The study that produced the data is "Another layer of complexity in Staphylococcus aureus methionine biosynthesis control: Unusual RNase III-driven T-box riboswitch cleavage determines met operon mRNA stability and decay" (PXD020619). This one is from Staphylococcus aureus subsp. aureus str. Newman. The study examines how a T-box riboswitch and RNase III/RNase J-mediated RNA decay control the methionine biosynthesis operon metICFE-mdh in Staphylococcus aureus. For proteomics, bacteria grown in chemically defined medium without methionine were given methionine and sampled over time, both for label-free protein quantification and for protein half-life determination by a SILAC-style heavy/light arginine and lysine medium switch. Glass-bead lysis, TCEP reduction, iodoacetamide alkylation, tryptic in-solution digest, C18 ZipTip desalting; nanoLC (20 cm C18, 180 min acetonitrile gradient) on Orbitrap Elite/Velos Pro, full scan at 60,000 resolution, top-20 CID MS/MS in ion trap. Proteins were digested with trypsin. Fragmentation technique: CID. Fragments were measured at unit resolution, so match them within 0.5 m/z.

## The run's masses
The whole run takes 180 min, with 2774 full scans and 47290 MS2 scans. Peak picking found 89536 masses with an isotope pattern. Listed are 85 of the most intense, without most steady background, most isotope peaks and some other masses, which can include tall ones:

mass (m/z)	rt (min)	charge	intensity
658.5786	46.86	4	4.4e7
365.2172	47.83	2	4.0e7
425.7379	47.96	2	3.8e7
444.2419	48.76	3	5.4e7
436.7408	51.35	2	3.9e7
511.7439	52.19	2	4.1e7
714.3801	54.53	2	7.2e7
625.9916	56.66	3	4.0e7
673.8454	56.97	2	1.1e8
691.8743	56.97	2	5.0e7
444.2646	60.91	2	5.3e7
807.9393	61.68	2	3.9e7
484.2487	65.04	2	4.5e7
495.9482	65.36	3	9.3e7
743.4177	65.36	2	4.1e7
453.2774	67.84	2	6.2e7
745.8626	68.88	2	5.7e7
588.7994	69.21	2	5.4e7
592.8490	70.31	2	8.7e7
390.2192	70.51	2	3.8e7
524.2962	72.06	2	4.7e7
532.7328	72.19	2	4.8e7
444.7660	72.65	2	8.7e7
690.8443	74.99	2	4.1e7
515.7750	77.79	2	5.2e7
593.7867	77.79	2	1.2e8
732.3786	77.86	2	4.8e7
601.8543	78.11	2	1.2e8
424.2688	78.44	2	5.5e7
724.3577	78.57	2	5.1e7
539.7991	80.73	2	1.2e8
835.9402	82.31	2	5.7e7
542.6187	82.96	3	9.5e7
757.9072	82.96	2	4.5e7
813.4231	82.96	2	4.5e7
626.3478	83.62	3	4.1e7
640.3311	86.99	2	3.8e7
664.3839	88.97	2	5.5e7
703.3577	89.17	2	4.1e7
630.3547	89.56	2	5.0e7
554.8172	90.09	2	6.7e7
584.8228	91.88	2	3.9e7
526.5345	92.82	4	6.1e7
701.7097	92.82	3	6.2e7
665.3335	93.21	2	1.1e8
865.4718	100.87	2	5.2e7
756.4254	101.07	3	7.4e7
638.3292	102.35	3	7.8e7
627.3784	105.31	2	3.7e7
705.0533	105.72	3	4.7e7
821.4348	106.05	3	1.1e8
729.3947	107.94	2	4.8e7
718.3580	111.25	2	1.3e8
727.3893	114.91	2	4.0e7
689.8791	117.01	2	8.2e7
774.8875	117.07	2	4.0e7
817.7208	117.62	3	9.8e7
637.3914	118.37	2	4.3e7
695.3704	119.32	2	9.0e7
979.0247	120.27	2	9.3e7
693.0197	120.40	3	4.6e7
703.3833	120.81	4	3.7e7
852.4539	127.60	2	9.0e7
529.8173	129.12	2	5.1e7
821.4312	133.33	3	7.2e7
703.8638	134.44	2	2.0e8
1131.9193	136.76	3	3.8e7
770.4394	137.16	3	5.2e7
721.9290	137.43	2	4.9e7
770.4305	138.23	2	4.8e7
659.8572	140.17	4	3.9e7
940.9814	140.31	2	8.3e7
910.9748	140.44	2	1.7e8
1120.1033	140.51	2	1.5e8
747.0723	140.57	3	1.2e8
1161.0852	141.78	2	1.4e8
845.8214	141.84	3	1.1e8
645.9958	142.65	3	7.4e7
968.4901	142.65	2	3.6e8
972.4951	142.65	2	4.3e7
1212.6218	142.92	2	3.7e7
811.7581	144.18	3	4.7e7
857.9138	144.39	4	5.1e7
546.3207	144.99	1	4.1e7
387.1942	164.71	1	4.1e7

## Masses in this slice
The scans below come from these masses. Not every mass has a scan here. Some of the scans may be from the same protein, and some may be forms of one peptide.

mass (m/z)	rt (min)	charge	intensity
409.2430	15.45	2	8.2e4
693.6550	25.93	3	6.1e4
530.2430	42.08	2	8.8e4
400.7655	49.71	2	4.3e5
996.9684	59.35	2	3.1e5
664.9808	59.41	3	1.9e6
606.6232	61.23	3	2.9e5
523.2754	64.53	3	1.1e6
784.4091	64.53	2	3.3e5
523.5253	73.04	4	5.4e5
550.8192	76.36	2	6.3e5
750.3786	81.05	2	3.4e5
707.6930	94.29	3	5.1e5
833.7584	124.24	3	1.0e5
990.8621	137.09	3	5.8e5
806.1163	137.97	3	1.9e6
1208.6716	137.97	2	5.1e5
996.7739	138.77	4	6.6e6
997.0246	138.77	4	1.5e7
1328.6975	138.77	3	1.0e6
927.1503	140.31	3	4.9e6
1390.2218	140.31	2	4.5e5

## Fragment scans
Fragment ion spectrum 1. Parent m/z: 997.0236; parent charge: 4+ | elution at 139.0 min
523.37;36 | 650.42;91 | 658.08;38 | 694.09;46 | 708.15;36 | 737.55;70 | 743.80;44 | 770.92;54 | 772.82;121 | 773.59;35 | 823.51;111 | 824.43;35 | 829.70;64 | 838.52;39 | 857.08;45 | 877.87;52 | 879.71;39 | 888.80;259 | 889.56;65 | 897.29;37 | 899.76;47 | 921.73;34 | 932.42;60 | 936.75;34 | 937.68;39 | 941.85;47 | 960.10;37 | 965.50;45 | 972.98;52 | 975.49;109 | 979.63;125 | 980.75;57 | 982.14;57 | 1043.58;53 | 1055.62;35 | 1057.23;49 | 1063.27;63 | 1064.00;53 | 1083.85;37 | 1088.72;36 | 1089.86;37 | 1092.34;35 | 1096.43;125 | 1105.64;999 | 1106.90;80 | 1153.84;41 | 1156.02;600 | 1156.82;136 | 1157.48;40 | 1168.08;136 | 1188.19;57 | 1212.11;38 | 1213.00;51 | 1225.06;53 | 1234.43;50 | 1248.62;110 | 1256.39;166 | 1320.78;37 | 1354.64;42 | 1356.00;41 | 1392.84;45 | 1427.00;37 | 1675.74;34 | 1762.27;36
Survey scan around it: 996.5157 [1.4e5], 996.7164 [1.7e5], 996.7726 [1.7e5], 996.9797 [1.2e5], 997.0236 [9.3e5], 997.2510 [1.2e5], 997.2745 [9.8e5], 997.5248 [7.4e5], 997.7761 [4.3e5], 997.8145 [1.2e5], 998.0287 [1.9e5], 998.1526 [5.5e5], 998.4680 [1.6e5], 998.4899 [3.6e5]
Interpreted peaks: y6 (650.42), y10 (1088.72), y19^2 (975.49), y22^2 (1156.02), y23^2 (1212.11), y33^3 (1168.08), b17^2 (888.80), y21-18^2 or y21-17^2 (1096.43)
Proposed sequence: LEAGLPLHGQDLTESITPYEGGIAFASKPLIDADFIGK picked at isotope +1 (0.45)

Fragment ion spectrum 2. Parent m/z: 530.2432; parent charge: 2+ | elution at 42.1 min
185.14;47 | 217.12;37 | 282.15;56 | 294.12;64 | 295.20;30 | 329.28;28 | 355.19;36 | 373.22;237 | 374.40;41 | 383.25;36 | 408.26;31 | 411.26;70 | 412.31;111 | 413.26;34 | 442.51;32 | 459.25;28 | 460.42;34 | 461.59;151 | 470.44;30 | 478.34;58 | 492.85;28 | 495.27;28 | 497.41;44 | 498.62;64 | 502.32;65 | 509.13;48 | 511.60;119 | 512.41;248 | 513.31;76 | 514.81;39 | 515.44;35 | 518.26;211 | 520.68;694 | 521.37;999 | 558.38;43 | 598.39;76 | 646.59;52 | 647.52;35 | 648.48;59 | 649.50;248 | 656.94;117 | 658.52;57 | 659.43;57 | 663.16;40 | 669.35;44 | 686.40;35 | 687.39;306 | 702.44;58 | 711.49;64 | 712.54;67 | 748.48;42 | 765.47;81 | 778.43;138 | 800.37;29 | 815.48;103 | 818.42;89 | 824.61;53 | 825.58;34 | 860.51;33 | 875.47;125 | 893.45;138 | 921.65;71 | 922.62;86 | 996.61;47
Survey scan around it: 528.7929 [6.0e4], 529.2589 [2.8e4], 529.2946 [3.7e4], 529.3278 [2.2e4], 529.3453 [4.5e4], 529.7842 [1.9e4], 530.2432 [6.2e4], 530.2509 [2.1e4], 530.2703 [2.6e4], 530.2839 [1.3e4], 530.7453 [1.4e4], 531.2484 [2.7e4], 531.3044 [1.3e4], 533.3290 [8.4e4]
Interpreted peaks: y1 (185.14), y3 (373.22), y4 (502.32), y5 (649.50), y6 (778.43), y7 (893.45), b2 (282.15), b3 (411.26), b4 (558.38), b5 (687.39), b6 (818.42), b7 (875.47), b5-18 (669.35), b6-18 (800.37), a3 (383.25), p-18^2 (521.37), y3 M+1 (374.40)
Proposed sequence: R[Label:13C(6)15N(4)]DEFEMGR[Label:13C(6)15N(4)] (0.99)

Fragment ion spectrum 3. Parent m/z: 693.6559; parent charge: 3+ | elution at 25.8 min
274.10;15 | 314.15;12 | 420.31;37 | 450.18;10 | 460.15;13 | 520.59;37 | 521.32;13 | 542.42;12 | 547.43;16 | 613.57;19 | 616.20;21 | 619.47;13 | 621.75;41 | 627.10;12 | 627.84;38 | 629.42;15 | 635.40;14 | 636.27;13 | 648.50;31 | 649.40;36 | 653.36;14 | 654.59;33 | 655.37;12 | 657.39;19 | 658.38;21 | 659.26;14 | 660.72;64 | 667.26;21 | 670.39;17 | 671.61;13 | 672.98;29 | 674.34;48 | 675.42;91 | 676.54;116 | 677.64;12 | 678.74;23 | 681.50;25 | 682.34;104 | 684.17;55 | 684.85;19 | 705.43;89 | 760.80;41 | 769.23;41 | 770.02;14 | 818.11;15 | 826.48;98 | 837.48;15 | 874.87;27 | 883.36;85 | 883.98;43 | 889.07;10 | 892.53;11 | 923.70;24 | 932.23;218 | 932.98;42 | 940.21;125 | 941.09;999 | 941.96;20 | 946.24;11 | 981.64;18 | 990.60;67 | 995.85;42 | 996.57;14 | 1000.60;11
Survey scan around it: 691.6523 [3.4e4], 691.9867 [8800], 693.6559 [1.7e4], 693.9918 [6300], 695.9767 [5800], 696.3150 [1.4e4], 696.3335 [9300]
Interpreted peaks: y5 (674.34), b5 (682.34)
Proposed sequence: LNYYKETKPHMTFYDE (0.30)

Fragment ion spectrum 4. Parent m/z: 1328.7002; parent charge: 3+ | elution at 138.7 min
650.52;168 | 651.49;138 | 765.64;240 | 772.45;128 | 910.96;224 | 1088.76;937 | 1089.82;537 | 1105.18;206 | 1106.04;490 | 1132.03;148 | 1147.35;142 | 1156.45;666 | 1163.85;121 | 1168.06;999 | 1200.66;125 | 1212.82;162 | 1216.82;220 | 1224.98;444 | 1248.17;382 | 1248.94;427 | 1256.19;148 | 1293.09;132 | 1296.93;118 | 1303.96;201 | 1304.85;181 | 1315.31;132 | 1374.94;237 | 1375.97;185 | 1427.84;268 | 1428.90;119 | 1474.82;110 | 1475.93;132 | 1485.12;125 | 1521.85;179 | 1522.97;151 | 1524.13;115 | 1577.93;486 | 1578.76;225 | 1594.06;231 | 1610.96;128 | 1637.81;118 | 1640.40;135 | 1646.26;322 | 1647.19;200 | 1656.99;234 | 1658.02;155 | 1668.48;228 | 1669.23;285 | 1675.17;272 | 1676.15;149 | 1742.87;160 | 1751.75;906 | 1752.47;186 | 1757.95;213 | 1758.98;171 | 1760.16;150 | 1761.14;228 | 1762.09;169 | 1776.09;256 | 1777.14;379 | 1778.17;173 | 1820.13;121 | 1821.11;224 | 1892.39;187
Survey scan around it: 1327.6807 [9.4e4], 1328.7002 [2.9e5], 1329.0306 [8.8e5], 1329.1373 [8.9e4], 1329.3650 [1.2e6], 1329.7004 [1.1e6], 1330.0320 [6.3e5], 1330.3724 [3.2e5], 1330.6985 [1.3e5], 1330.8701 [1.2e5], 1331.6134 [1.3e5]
Interpreted peaks: y6 (650.52), y7 (765.64), y10 (1088.76), y11 (1216.82), y12 (1303.96), y13 (1374.94), y14 (1521.85), y18 (1820.13), y21^2 (1105.18), y28^2 (1485.12), y31^2 (1646.26), y33^3 (1168.06), y36^3 (1248.17), b14 (1474.82), b17 (1776.09), b34^2 (1761.14), y28-18^2 (1475.93), b16-18 (1656.99), b25-18^2 (1296.93), y10 M+1 (1089.82), y12 M+1 (1304.85), y13 M+1 (1375.97), y14 M+1 (1522.97)
Proposed sequence: LEAGLPLHGQDLTESITPYEGGIAFASKPLIDADFIGK (0.90)

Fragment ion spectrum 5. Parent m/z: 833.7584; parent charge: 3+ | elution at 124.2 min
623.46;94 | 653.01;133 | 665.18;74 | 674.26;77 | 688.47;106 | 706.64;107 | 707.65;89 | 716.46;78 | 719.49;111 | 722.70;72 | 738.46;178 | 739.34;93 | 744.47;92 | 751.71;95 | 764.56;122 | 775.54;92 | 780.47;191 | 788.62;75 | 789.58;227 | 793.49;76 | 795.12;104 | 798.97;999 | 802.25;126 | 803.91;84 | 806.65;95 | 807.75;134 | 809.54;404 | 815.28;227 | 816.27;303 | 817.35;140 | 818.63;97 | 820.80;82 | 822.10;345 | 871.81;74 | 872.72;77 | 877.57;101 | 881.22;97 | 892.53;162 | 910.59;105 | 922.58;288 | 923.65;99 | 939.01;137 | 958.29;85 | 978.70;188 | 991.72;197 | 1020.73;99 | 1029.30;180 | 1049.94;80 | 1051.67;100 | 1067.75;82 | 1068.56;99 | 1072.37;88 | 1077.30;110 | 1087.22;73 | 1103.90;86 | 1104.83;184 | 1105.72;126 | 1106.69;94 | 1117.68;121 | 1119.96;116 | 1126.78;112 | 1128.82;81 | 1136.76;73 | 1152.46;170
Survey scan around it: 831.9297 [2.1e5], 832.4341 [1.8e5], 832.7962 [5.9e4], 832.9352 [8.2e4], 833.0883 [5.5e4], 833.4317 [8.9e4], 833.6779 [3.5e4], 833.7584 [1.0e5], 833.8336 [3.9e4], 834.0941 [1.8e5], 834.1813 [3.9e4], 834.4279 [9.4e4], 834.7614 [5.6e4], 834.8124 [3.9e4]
Interpreted peaks: y5 (623.46), y6 (738.46), y7 (809.54), y8 (922.58), y9 (1051.67), y20^2 (1136.76), b12^2 (674.26), b14^2 (789.58), b17^2 (939.01), b18^2 (1020.73), b19^2 (1077.30), b20^2 (1126.78), b16-18^2 (872.72), y6 M+1 (739.34), y8 M+1 (923.65)
Proposed sequence: LNQTVKEDFSNATELADYLVTK (0.99)

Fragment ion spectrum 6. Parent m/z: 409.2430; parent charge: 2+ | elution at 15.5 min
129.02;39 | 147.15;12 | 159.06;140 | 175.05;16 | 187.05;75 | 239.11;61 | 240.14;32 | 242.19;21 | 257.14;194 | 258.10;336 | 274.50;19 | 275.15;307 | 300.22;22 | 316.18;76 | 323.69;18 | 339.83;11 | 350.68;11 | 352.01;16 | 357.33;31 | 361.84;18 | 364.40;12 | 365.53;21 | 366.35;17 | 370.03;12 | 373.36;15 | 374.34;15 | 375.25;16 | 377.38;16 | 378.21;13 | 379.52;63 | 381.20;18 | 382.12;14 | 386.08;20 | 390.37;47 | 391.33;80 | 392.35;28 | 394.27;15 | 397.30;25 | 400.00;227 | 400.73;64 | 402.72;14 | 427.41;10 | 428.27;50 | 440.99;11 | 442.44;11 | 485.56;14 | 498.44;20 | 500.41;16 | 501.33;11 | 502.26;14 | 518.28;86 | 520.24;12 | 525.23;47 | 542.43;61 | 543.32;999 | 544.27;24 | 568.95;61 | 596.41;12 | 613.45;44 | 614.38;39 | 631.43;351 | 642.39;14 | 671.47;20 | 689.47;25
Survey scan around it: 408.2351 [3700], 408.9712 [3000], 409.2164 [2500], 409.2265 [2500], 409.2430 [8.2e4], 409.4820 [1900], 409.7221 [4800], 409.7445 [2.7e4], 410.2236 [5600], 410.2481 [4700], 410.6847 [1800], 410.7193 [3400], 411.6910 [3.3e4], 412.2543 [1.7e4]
Interpreted peaks: y2 (275.15), y4 (518.28), y5 (631.43), y5^2 (316.18), b2 (187.05), b3 (300.22), b4 (428.27), b5 (543.32), b6 (671.47), y1-18 (129.02), y2-18 (257.14), y2-17 (258.10), y5-18 (613.45), b5-18 (525.23), a2 (159.06), p-18^2 (400.00), b5 M+1 (544.27)
Proposed sequence: SVLKDQK (0.99)

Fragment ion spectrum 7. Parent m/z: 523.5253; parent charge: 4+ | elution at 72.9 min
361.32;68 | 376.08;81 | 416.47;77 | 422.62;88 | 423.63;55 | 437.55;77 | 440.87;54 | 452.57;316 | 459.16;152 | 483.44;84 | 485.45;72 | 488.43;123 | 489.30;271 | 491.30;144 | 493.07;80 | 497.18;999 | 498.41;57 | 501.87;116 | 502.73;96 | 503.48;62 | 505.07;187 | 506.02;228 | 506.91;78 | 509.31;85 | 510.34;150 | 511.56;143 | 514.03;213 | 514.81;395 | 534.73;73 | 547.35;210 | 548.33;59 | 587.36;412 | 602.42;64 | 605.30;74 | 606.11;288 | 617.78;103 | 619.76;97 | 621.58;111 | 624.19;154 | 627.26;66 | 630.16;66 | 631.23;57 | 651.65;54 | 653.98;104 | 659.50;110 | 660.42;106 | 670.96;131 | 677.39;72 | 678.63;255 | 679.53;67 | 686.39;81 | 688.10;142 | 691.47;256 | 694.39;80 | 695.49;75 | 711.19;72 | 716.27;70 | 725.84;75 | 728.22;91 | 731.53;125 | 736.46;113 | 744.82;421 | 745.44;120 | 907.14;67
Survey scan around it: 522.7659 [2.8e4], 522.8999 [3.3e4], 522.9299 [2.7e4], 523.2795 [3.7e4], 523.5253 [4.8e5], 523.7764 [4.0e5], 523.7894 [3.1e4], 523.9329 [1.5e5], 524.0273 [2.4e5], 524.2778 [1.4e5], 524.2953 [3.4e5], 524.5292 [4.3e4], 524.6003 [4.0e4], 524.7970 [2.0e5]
Interpreted peaks: no assignments
Proposed sequence: no peptide assigned

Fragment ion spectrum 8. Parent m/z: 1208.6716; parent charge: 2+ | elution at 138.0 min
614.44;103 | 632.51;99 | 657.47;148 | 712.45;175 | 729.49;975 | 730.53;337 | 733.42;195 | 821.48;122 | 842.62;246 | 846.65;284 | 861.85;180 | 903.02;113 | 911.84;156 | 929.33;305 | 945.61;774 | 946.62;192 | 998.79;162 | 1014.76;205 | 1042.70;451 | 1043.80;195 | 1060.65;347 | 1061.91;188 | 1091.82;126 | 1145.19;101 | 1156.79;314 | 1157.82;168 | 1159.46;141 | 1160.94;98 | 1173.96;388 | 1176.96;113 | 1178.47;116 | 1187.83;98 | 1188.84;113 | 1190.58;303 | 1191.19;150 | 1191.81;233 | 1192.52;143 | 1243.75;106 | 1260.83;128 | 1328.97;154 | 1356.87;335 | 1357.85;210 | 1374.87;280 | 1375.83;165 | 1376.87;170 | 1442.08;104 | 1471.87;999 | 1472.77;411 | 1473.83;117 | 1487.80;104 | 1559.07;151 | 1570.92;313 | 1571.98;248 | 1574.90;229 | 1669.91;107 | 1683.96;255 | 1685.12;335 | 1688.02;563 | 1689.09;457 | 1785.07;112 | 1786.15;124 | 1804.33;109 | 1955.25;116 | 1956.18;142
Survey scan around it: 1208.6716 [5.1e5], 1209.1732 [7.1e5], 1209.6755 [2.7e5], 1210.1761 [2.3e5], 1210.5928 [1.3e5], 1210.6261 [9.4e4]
Interpreted peaks: y6 (632.51), y7 (733.42), y8 (846.65), y9 (945.61), y10 (1060.65), y11 (1173.96), y12 (1260.83), y13 (1374.87), y14 (1487.80), y15 (1574.90), y16 (1688.02), b6 (614.44), b7 (729.49), b8 (842.62), b10 (1042.70), b11 (1156.79), b12 (1243.75), b13 (1356.87), b14 (1471.87), b15 (1570.92), b16 (1683.96), b17 (1785.07), b19 (1955.25), b7-17 (712.45), a10 (1014.76), b7 M+1 (730.53), y9 M+1 (946.62), b10 M+1 (1043.80), b11 M+1 (1157.82), y13 M+1 (1375.83), b14 M+1 (1472.77), b15 M+1 (1571.98), y16 M+1 (1689.09), b17 M+1 (1786.15), b19 M+1 (1956.18)
Proposed sequence: RVSGITDLSINSIDVLTGLDTVK (0.99)

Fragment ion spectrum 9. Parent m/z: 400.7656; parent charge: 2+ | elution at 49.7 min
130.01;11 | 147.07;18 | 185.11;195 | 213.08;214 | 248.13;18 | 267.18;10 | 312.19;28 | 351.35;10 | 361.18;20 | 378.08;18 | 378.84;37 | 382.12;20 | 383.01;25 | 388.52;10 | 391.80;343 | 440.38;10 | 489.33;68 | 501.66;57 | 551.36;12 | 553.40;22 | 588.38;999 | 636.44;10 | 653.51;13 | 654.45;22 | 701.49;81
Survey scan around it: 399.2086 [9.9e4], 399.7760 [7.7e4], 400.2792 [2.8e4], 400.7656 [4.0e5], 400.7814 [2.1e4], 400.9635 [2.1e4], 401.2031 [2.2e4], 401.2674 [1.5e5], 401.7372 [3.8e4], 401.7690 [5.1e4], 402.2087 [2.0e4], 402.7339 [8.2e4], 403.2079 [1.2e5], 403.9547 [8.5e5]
Interpreted peaks: y1 (147.07), y2 (248.13), y3 (361.18), y4 (489.33), y5 (588.38), y6 (701.49), b2 (213.08), b3 (312.19), b5 (553.40), b6 (654.45), b6-18 (636.44), a2 (185.11), p-18^2 (391.80)
Proposed sequence: VLVQITK (0.99)

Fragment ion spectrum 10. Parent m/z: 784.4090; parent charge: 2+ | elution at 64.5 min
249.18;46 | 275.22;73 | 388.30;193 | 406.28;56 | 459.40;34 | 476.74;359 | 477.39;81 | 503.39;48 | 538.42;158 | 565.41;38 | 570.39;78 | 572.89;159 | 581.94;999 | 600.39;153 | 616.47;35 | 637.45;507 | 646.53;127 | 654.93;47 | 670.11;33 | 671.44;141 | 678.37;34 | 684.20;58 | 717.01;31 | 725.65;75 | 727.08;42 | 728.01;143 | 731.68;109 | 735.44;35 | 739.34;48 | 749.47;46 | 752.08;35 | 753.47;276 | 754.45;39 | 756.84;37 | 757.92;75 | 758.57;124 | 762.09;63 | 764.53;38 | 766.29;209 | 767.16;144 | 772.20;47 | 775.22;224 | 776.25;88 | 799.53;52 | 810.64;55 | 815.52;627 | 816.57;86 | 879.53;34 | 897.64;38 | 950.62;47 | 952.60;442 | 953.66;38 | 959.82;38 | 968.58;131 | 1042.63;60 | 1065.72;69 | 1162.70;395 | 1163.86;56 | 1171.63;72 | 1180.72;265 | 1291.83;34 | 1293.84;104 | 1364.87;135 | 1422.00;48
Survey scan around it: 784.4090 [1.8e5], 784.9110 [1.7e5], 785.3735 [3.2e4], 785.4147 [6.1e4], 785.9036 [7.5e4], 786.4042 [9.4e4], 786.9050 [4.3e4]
Interpreted peaks: y3 (275.22), y6 (600.39), y7 (671.44), y8 (758.57), y9 (815.52), y10 (952.60), y10^2 (476.74), y12 (1162.70), y12^2 (581.94), y13 (1291.83), y13^2 (646.53), y14^2 (728.01), b3 (406.28), b5 (616.47), b6 (753.47), b7 (810.64), b8 (897.64), b9 (968.58), b11 (1180.72), b12 (1293.84), b13 (1364.87), y12-18^2 (572.89), y13-18^2 (637.45), b6-18 (735.44), b8-18 (879.53), b9-18 (950.62), a2 (249.18), y4 or b3-18 (388.30), b6 M+1 (754.45), y9 M+1 (816.57), y10 M+1 (953.66), y12 M+1 (1163.86)
Proposed sequence: LYEPIHGSAPDIAGK (0.99)

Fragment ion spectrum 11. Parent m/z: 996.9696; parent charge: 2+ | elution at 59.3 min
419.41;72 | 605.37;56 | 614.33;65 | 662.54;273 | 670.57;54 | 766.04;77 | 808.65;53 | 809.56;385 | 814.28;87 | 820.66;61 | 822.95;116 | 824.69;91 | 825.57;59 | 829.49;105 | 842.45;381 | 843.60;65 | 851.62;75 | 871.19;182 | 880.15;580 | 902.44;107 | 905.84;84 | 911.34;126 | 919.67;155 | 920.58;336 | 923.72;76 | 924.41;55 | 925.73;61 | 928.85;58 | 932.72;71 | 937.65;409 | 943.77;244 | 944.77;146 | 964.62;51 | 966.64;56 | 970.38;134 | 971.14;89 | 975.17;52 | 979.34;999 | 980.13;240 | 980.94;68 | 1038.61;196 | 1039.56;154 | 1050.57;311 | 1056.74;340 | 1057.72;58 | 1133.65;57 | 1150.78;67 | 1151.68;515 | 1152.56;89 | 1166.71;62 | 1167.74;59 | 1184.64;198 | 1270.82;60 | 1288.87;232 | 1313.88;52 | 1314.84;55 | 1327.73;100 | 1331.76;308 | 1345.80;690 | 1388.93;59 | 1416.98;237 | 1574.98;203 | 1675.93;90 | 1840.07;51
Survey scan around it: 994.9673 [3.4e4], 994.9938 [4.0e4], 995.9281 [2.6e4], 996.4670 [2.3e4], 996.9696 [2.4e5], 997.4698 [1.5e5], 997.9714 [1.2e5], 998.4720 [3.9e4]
Interpreted peaks: y3 (419.41), y5 (605.37), y6 (662.54), y7 (809.56), y8 (937.65), y9 (1050.57), y10 (1151.68), y11 (1288.87), y12 (1345.80), y13 (1416.98), y14^2 (766.04), y15^2 (822.95), y16^2 (851.62), y17^2 (880.15), y18^2 (923.72), b9 (842.45), b10 (943.77), b11 (1056.74), b12 (1184.64), b13 (1331.76), b14 (1388.93), b16 (1574.98), b17 (1675.93), y8-18 (919.67), y10-18 (1133.65), y11-18 (1270.82), y12-18 (1327.73), y15-18^2 (814.28), y17-18^2 (871.19), b9-18 (824.69), b10-18 (925.73), b11-18 (1038.61), b12-18 (1166.71), b13-18 (1313.88), b13-17 (1314.84), b9 M+1 (843.60), b10 M+1 (944.77), b11-18 M+1 (1039.56), b11 M+1 (1057.72), y10 M+1 (1152.56)
Proposed sequence: FSGGNNAGHTIQFGGETYK[Label:13C(6)15N(2)] (0.99)

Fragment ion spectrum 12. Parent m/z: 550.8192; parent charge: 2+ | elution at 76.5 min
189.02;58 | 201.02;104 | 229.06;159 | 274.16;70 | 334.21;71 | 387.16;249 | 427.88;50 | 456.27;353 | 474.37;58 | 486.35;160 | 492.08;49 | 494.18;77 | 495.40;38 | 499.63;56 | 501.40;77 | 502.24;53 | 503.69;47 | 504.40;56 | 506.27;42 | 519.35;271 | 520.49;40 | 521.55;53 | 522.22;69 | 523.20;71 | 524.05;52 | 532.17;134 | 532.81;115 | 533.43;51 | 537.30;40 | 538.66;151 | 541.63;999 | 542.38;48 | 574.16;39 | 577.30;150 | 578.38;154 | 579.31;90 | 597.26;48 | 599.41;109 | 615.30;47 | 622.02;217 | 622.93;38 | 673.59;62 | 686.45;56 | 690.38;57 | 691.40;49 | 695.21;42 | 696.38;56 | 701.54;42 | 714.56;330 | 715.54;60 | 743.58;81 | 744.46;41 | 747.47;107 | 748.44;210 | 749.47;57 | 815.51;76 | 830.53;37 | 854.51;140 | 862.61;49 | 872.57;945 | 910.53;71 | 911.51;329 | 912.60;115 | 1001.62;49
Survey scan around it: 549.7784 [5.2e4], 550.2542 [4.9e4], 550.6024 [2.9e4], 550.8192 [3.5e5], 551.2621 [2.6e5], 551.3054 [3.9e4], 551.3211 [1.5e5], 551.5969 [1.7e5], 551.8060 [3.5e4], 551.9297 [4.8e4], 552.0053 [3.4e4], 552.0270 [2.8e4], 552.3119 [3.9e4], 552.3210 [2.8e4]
Interpreted peaks: y2 (274.16), y4 (486.35), y5 (599.41), y6 (714.56), y7 (815.51), y8 (872.57), y9 (1001.62), b2 (229.06), b6 (615.30), y8-18 (854.51), b6-18 (597.26), a2 (201.02), b4 or y3 (387.16), p-18^2 (541.63), y6 M+1 (715.54)
Proposed sequence: VEGTDLVIVR (0.99)

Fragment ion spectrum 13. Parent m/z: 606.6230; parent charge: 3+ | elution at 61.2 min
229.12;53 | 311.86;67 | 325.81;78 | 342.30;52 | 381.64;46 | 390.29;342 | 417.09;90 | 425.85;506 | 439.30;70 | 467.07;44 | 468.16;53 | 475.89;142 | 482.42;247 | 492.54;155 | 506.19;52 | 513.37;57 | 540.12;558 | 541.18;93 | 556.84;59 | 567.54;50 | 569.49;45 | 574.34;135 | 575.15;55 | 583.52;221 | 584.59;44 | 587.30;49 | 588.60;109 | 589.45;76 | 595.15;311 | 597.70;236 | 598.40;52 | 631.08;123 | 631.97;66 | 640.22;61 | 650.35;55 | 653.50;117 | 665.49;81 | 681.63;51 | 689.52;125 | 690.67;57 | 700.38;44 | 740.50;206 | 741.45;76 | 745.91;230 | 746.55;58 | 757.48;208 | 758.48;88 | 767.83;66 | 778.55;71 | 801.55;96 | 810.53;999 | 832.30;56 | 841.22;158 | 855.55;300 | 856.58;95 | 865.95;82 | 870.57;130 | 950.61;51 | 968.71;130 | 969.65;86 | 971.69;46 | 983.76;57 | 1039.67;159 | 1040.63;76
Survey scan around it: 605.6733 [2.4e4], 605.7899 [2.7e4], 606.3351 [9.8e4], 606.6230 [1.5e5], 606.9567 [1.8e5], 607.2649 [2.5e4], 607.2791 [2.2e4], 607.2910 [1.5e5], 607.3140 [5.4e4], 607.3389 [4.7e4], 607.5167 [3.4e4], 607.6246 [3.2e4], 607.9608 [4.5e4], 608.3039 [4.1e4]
Interpreted peaks: y3 (439.30), y5 (653.50), y6 (740.50), y7 (855.55), y8 (968.71), y9 (1039.67), y14^2 (841.22), b4 (513.37), b5 (650.35), b5^2 (325.81), b6^2 (390.29), b7^2 (425.85), b8^2 (482.42), b9^2 (540.12), b10^2 (583.52), y8-18 (950.61), y8-18^2 (475.89), b10-18^2 (574.34), b11-18^2 (631.08), y6 M+1 (741.45), y7 M+1 (856.58), y8 M+1 (969.65), y9 M+1 (1040.63)
Proposed sequence: HFNNHEALDSLTYTR (0.99)

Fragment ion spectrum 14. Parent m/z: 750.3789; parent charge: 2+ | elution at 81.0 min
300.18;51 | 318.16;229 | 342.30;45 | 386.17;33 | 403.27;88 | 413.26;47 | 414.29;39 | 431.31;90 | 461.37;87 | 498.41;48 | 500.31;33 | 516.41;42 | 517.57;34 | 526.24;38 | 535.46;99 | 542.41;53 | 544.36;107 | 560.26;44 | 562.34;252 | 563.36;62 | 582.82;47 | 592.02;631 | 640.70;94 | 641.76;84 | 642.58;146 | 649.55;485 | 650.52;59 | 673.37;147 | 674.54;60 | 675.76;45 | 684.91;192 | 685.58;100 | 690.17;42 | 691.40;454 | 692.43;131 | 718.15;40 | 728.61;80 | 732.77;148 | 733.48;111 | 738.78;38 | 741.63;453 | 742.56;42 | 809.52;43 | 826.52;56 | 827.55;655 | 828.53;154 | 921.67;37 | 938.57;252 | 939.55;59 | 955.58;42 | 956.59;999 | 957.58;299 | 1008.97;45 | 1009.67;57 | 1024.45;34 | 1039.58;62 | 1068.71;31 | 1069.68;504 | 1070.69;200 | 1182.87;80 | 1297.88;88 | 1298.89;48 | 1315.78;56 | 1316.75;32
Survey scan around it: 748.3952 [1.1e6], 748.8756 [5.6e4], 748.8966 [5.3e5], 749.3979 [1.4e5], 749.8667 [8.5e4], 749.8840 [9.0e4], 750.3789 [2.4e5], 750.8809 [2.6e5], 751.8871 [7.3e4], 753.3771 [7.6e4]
Interpreted peaks: y3 (461.37), y4 (562.34), y5 (691.40), y6 (827.55), y7 (956.59), y8 (1069.68), y8^2 (535.46), y9 (1182.87), y9^2 (592.02), y10 (1297.88), y10^2 (649.55), y11^2 (684.91), b3 (318.16), b4 (431.31), b5 (544.36), b6 (673.37), b8 (938.57), b9 (1039.58), b11 (1315.78), b3-18 (300.18), b4-18 (413.26), b8-17 (921.67), a4 (403.27), a5 (516.41), p-18^2 (741.63), y4 M+1 (563.36), b6 M+1 (674.54), y5 M+1 (692.43), y6 M+1 (828.53), y7 M+1 (957.58), y8 M+1 (1070.69), y10 M+1 (1298.89), b11 M+1 (1316.75)
Proposed sequence: MADLLEK[Label:13C(6)15N(2)]ETFER[Label:13C(6)15N(4)] (0.99)

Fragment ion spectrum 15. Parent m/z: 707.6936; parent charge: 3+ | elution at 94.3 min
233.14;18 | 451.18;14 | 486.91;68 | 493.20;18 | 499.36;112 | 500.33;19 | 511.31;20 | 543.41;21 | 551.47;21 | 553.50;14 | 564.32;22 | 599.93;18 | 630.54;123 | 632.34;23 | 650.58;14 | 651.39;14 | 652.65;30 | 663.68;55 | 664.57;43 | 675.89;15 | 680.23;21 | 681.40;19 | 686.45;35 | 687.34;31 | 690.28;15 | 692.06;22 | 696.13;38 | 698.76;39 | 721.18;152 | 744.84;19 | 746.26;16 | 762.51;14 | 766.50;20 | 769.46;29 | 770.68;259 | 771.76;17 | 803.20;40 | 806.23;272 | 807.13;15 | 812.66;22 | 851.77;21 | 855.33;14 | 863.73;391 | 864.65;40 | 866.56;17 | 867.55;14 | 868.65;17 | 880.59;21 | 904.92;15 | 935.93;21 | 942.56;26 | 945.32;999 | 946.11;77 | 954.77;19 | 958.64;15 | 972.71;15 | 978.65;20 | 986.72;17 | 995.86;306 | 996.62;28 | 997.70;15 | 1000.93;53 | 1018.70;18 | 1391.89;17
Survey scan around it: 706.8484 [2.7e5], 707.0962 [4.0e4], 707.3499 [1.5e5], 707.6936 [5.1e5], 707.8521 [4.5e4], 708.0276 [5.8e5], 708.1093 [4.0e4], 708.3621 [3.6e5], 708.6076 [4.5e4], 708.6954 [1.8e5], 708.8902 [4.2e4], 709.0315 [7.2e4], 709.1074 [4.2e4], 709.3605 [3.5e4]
Interpreted peaks: y4 (499.36), y8^2 (486.91), y9^2 (543.41), y12^2 (721.18), y13^2 (770.68), y14^2 (806.23), y15^2 (863.73), y16^2 (945.32), y16^3 (630.54), y17^2 (995.86), b4 (511.31), b5-18 (564.32), y4 M+1 (500.33)
Proposed sequence: MTYDAVNQIITEKDPNIR (0.99)

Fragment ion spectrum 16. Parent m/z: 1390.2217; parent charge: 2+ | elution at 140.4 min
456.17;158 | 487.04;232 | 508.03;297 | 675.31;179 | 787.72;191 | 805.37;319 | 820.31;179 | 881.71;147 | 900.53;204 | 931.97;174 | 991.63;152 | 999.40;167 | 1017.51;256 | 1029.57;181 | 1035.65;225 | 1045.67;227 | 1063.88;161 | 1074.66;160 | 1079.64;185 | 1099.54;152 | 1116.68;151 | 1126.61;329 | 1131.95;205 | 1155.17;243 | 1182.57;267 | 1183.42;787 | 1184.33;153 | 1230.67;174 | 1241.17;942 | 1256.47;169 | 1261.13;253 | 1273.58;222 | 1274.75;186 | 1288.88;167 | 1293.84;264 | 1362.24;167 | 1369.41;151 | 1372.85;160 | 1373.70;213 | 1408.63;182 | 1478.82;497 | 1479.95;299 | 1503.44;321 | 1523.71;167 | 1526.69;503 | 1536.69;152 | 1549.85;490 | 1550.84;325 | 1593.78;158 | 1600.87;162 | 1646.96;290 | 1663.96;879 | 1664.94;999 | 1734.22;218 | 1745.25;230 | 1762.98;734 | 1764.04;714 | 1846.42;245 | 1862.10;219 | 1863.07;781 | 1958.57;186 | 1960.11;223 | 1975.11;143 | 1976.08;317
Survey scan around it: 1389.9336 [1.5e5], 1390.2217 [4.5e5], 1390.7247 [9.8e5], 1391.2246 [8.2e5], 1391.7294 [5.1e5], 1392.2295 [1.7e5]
Interpreted peaks: y10 (1293.84), y12 (1478.82), y13 (1549.85), y14 (1663.96), y15 (1762.98), y16 (1862.10), y17 (1975.11), y19^2 (1126.61), y20^2 (1183.42), b7 (805.37), b9 (1017.51), b10 (1116.68), b11 (1230.67), b13 (1372.85), b18 (1960.11), y8-18 (1045.67), y14-17 (1646.96), y18-18^2 (1035.65), b6-17 (675.31), b8-18 (900.53), b10-17 (1099.54), y12 M+1 (1479.95), y13 M+1 (1550.84), y14 M+1 (1664.94), y15 M+1 (1764.04)
Proposed sequence: LADDNYLLVVNAANTEKDFNWILK (0.99)

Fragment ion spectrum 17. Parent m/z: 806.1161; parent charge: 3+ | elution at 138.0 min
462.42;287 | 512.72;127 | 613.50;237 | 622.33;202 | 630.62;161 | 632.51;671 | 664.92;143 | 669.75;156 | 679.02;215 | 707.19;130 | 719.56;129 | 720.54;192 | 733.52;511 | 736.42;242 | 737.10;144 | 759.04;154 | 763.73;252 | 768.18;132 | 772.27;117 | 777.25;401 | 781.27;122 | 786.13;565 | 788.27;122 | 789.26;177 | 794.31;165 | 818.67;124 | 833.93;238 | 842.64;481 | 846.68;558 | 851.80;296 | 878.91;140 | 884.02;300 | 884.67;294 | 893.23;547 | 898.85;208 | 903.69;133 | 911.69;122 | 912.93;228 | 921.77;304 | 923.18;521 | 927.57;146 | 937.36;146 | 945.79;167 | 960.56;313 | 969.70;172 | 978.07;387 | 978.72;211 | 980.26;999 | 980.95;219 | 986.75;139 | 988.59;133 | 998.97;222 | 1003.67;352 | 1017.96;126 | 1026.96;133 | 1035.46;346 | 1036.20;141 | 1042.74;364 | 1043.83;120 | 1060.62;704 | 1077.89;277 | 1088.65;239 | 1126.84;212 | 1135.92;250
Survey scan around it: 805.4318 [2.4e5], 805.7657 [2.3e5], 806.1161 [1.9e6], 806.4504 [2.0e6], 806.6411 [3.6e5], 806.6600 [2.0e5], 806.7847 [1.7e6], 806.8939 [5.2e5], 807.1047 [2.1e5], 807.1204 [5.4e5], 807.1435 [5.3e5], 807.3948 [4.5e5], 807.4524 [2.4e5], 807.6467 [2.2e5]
The same neutral mass as scan 8, in a different charge state and at about the same time. Shared peaks include that scan's b10, y6, y7, y8, y9 and y10.
Interpreted peaks: y4 (462.42), y6 (632.51), y7 (733.52), y8 (846.68), y9 (945.79), y10 (1060.62), y15^2 (788.27), b10 (1042.74), b15^2 (786.13), b17^2 (893.23), b18^2 (921.77), b19^2 (978.07), b20^2 (1035.46), b22^2 (1135.92), b15-18^2 (777.25), b22-18^2 (1126.84), b13^2 or y13-18^2 (679.02), b8 or b16^2 (842.64), b10 M+1 (1043.83)
Proposed sequence: RVSGITDLSINSIDVLTGLDTVK (0.99)

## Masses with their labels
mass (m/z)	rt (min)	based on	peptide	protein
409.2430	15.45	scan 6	SVLKDQK	gcvT
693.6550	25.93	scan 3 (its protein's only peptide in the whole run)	LNYYKETKPHMTFYDE (only a guess)	fosY, if the peptide is right (rests on one peptide)
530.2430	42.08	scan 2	R[Label:13C(6)15N(4)]DEFEMGR[Label:13C(6)15N(4)]	gcvT
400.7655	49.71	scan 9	VLVQITK	rnr
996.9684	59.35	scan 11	FSGGNNAGHTIQFGGETYK[Label:13C(6)15N(2)]	purA
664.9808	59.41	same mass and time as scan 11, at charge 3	FSGGNNAGHTIQFGGETYK[Label:13C(6)15N(2)]	purA
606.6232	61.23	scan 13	HFNNHEALDSLTYTR	leuB
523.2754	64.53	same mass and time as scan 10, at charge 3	LYEPIHGSAPDIAGK	leuB
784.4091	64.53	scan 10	LYEPIHGSAPDIAGK	leuB
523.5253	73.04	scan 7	unknown	-
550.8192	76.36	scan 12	VEGTDLVIVR	leuB
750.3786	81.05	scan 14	MADLLEK[Label:13C(6)15N(2)]ETFER[Label:13C(6)15N(4)]	purA
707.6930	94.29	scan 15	MTYDAVNQIITEKDPNIR	rnr
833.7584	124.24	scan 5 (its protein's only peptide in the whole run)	LNQTVKEDFSNATELADYLVTK	argH (rests on one peptide)
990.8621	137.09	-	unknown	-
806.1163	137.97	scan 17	RVSGITDLSINSIDVLTGLDTVK	purA
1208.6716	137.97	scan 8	RVSGITDLSINSIDVLTGLDTVK	purA
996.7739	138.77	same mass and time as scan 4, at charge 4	LEAGLPLHGQDLTESITPYEGGIAFASKPLIDADFIGK	gcvT
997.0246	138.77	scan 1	LEAGLPLHGQDLTESITPYEGGIAFASKPLIDADFIGK picked at isotope +1 (only a guess)	gcvT, if the peptide is right
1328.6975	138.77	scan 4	LEAGLPLHGQDLTESITPYEGGIAFASKPLIDADFIGK	gcvT
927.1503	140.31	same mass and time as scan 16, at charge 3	LADDNYLLVVNAANTEKDFNWILK	gcvT
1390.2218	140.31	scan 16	LADDNYLLVVNAANTEKDFNWILK	gcvT

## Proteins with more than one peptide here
- Scans 2, 4, 6 and 16: 4 peptides of Aminomethyltransferase (gcvT, A6QH81). These scans cover residues 106-129, 233-277 and 333-340 of its 363 residues. Scan 1 may belong here too.
- Scans 8, 11, 14 and 17: 3 peptides of Adenylosuccinate synthetase (purA, P65884). These scans cover residues 33-51, 147-158 and 319-341 of its 427 residues.
- Scans 9 and 15: 2 peptides of Ribonuclease R (rnr, A0A0H3KBL1). These scans cover residues 183-189 and 372-389 of its 790 residues.
- Scans 10, 12 and 13: 3 peptides of 3-isopropylmalate dehydrogenase (leuB, P65100). These scans cover residues 123-132, 145-159 and 269-283 of its 348 residues.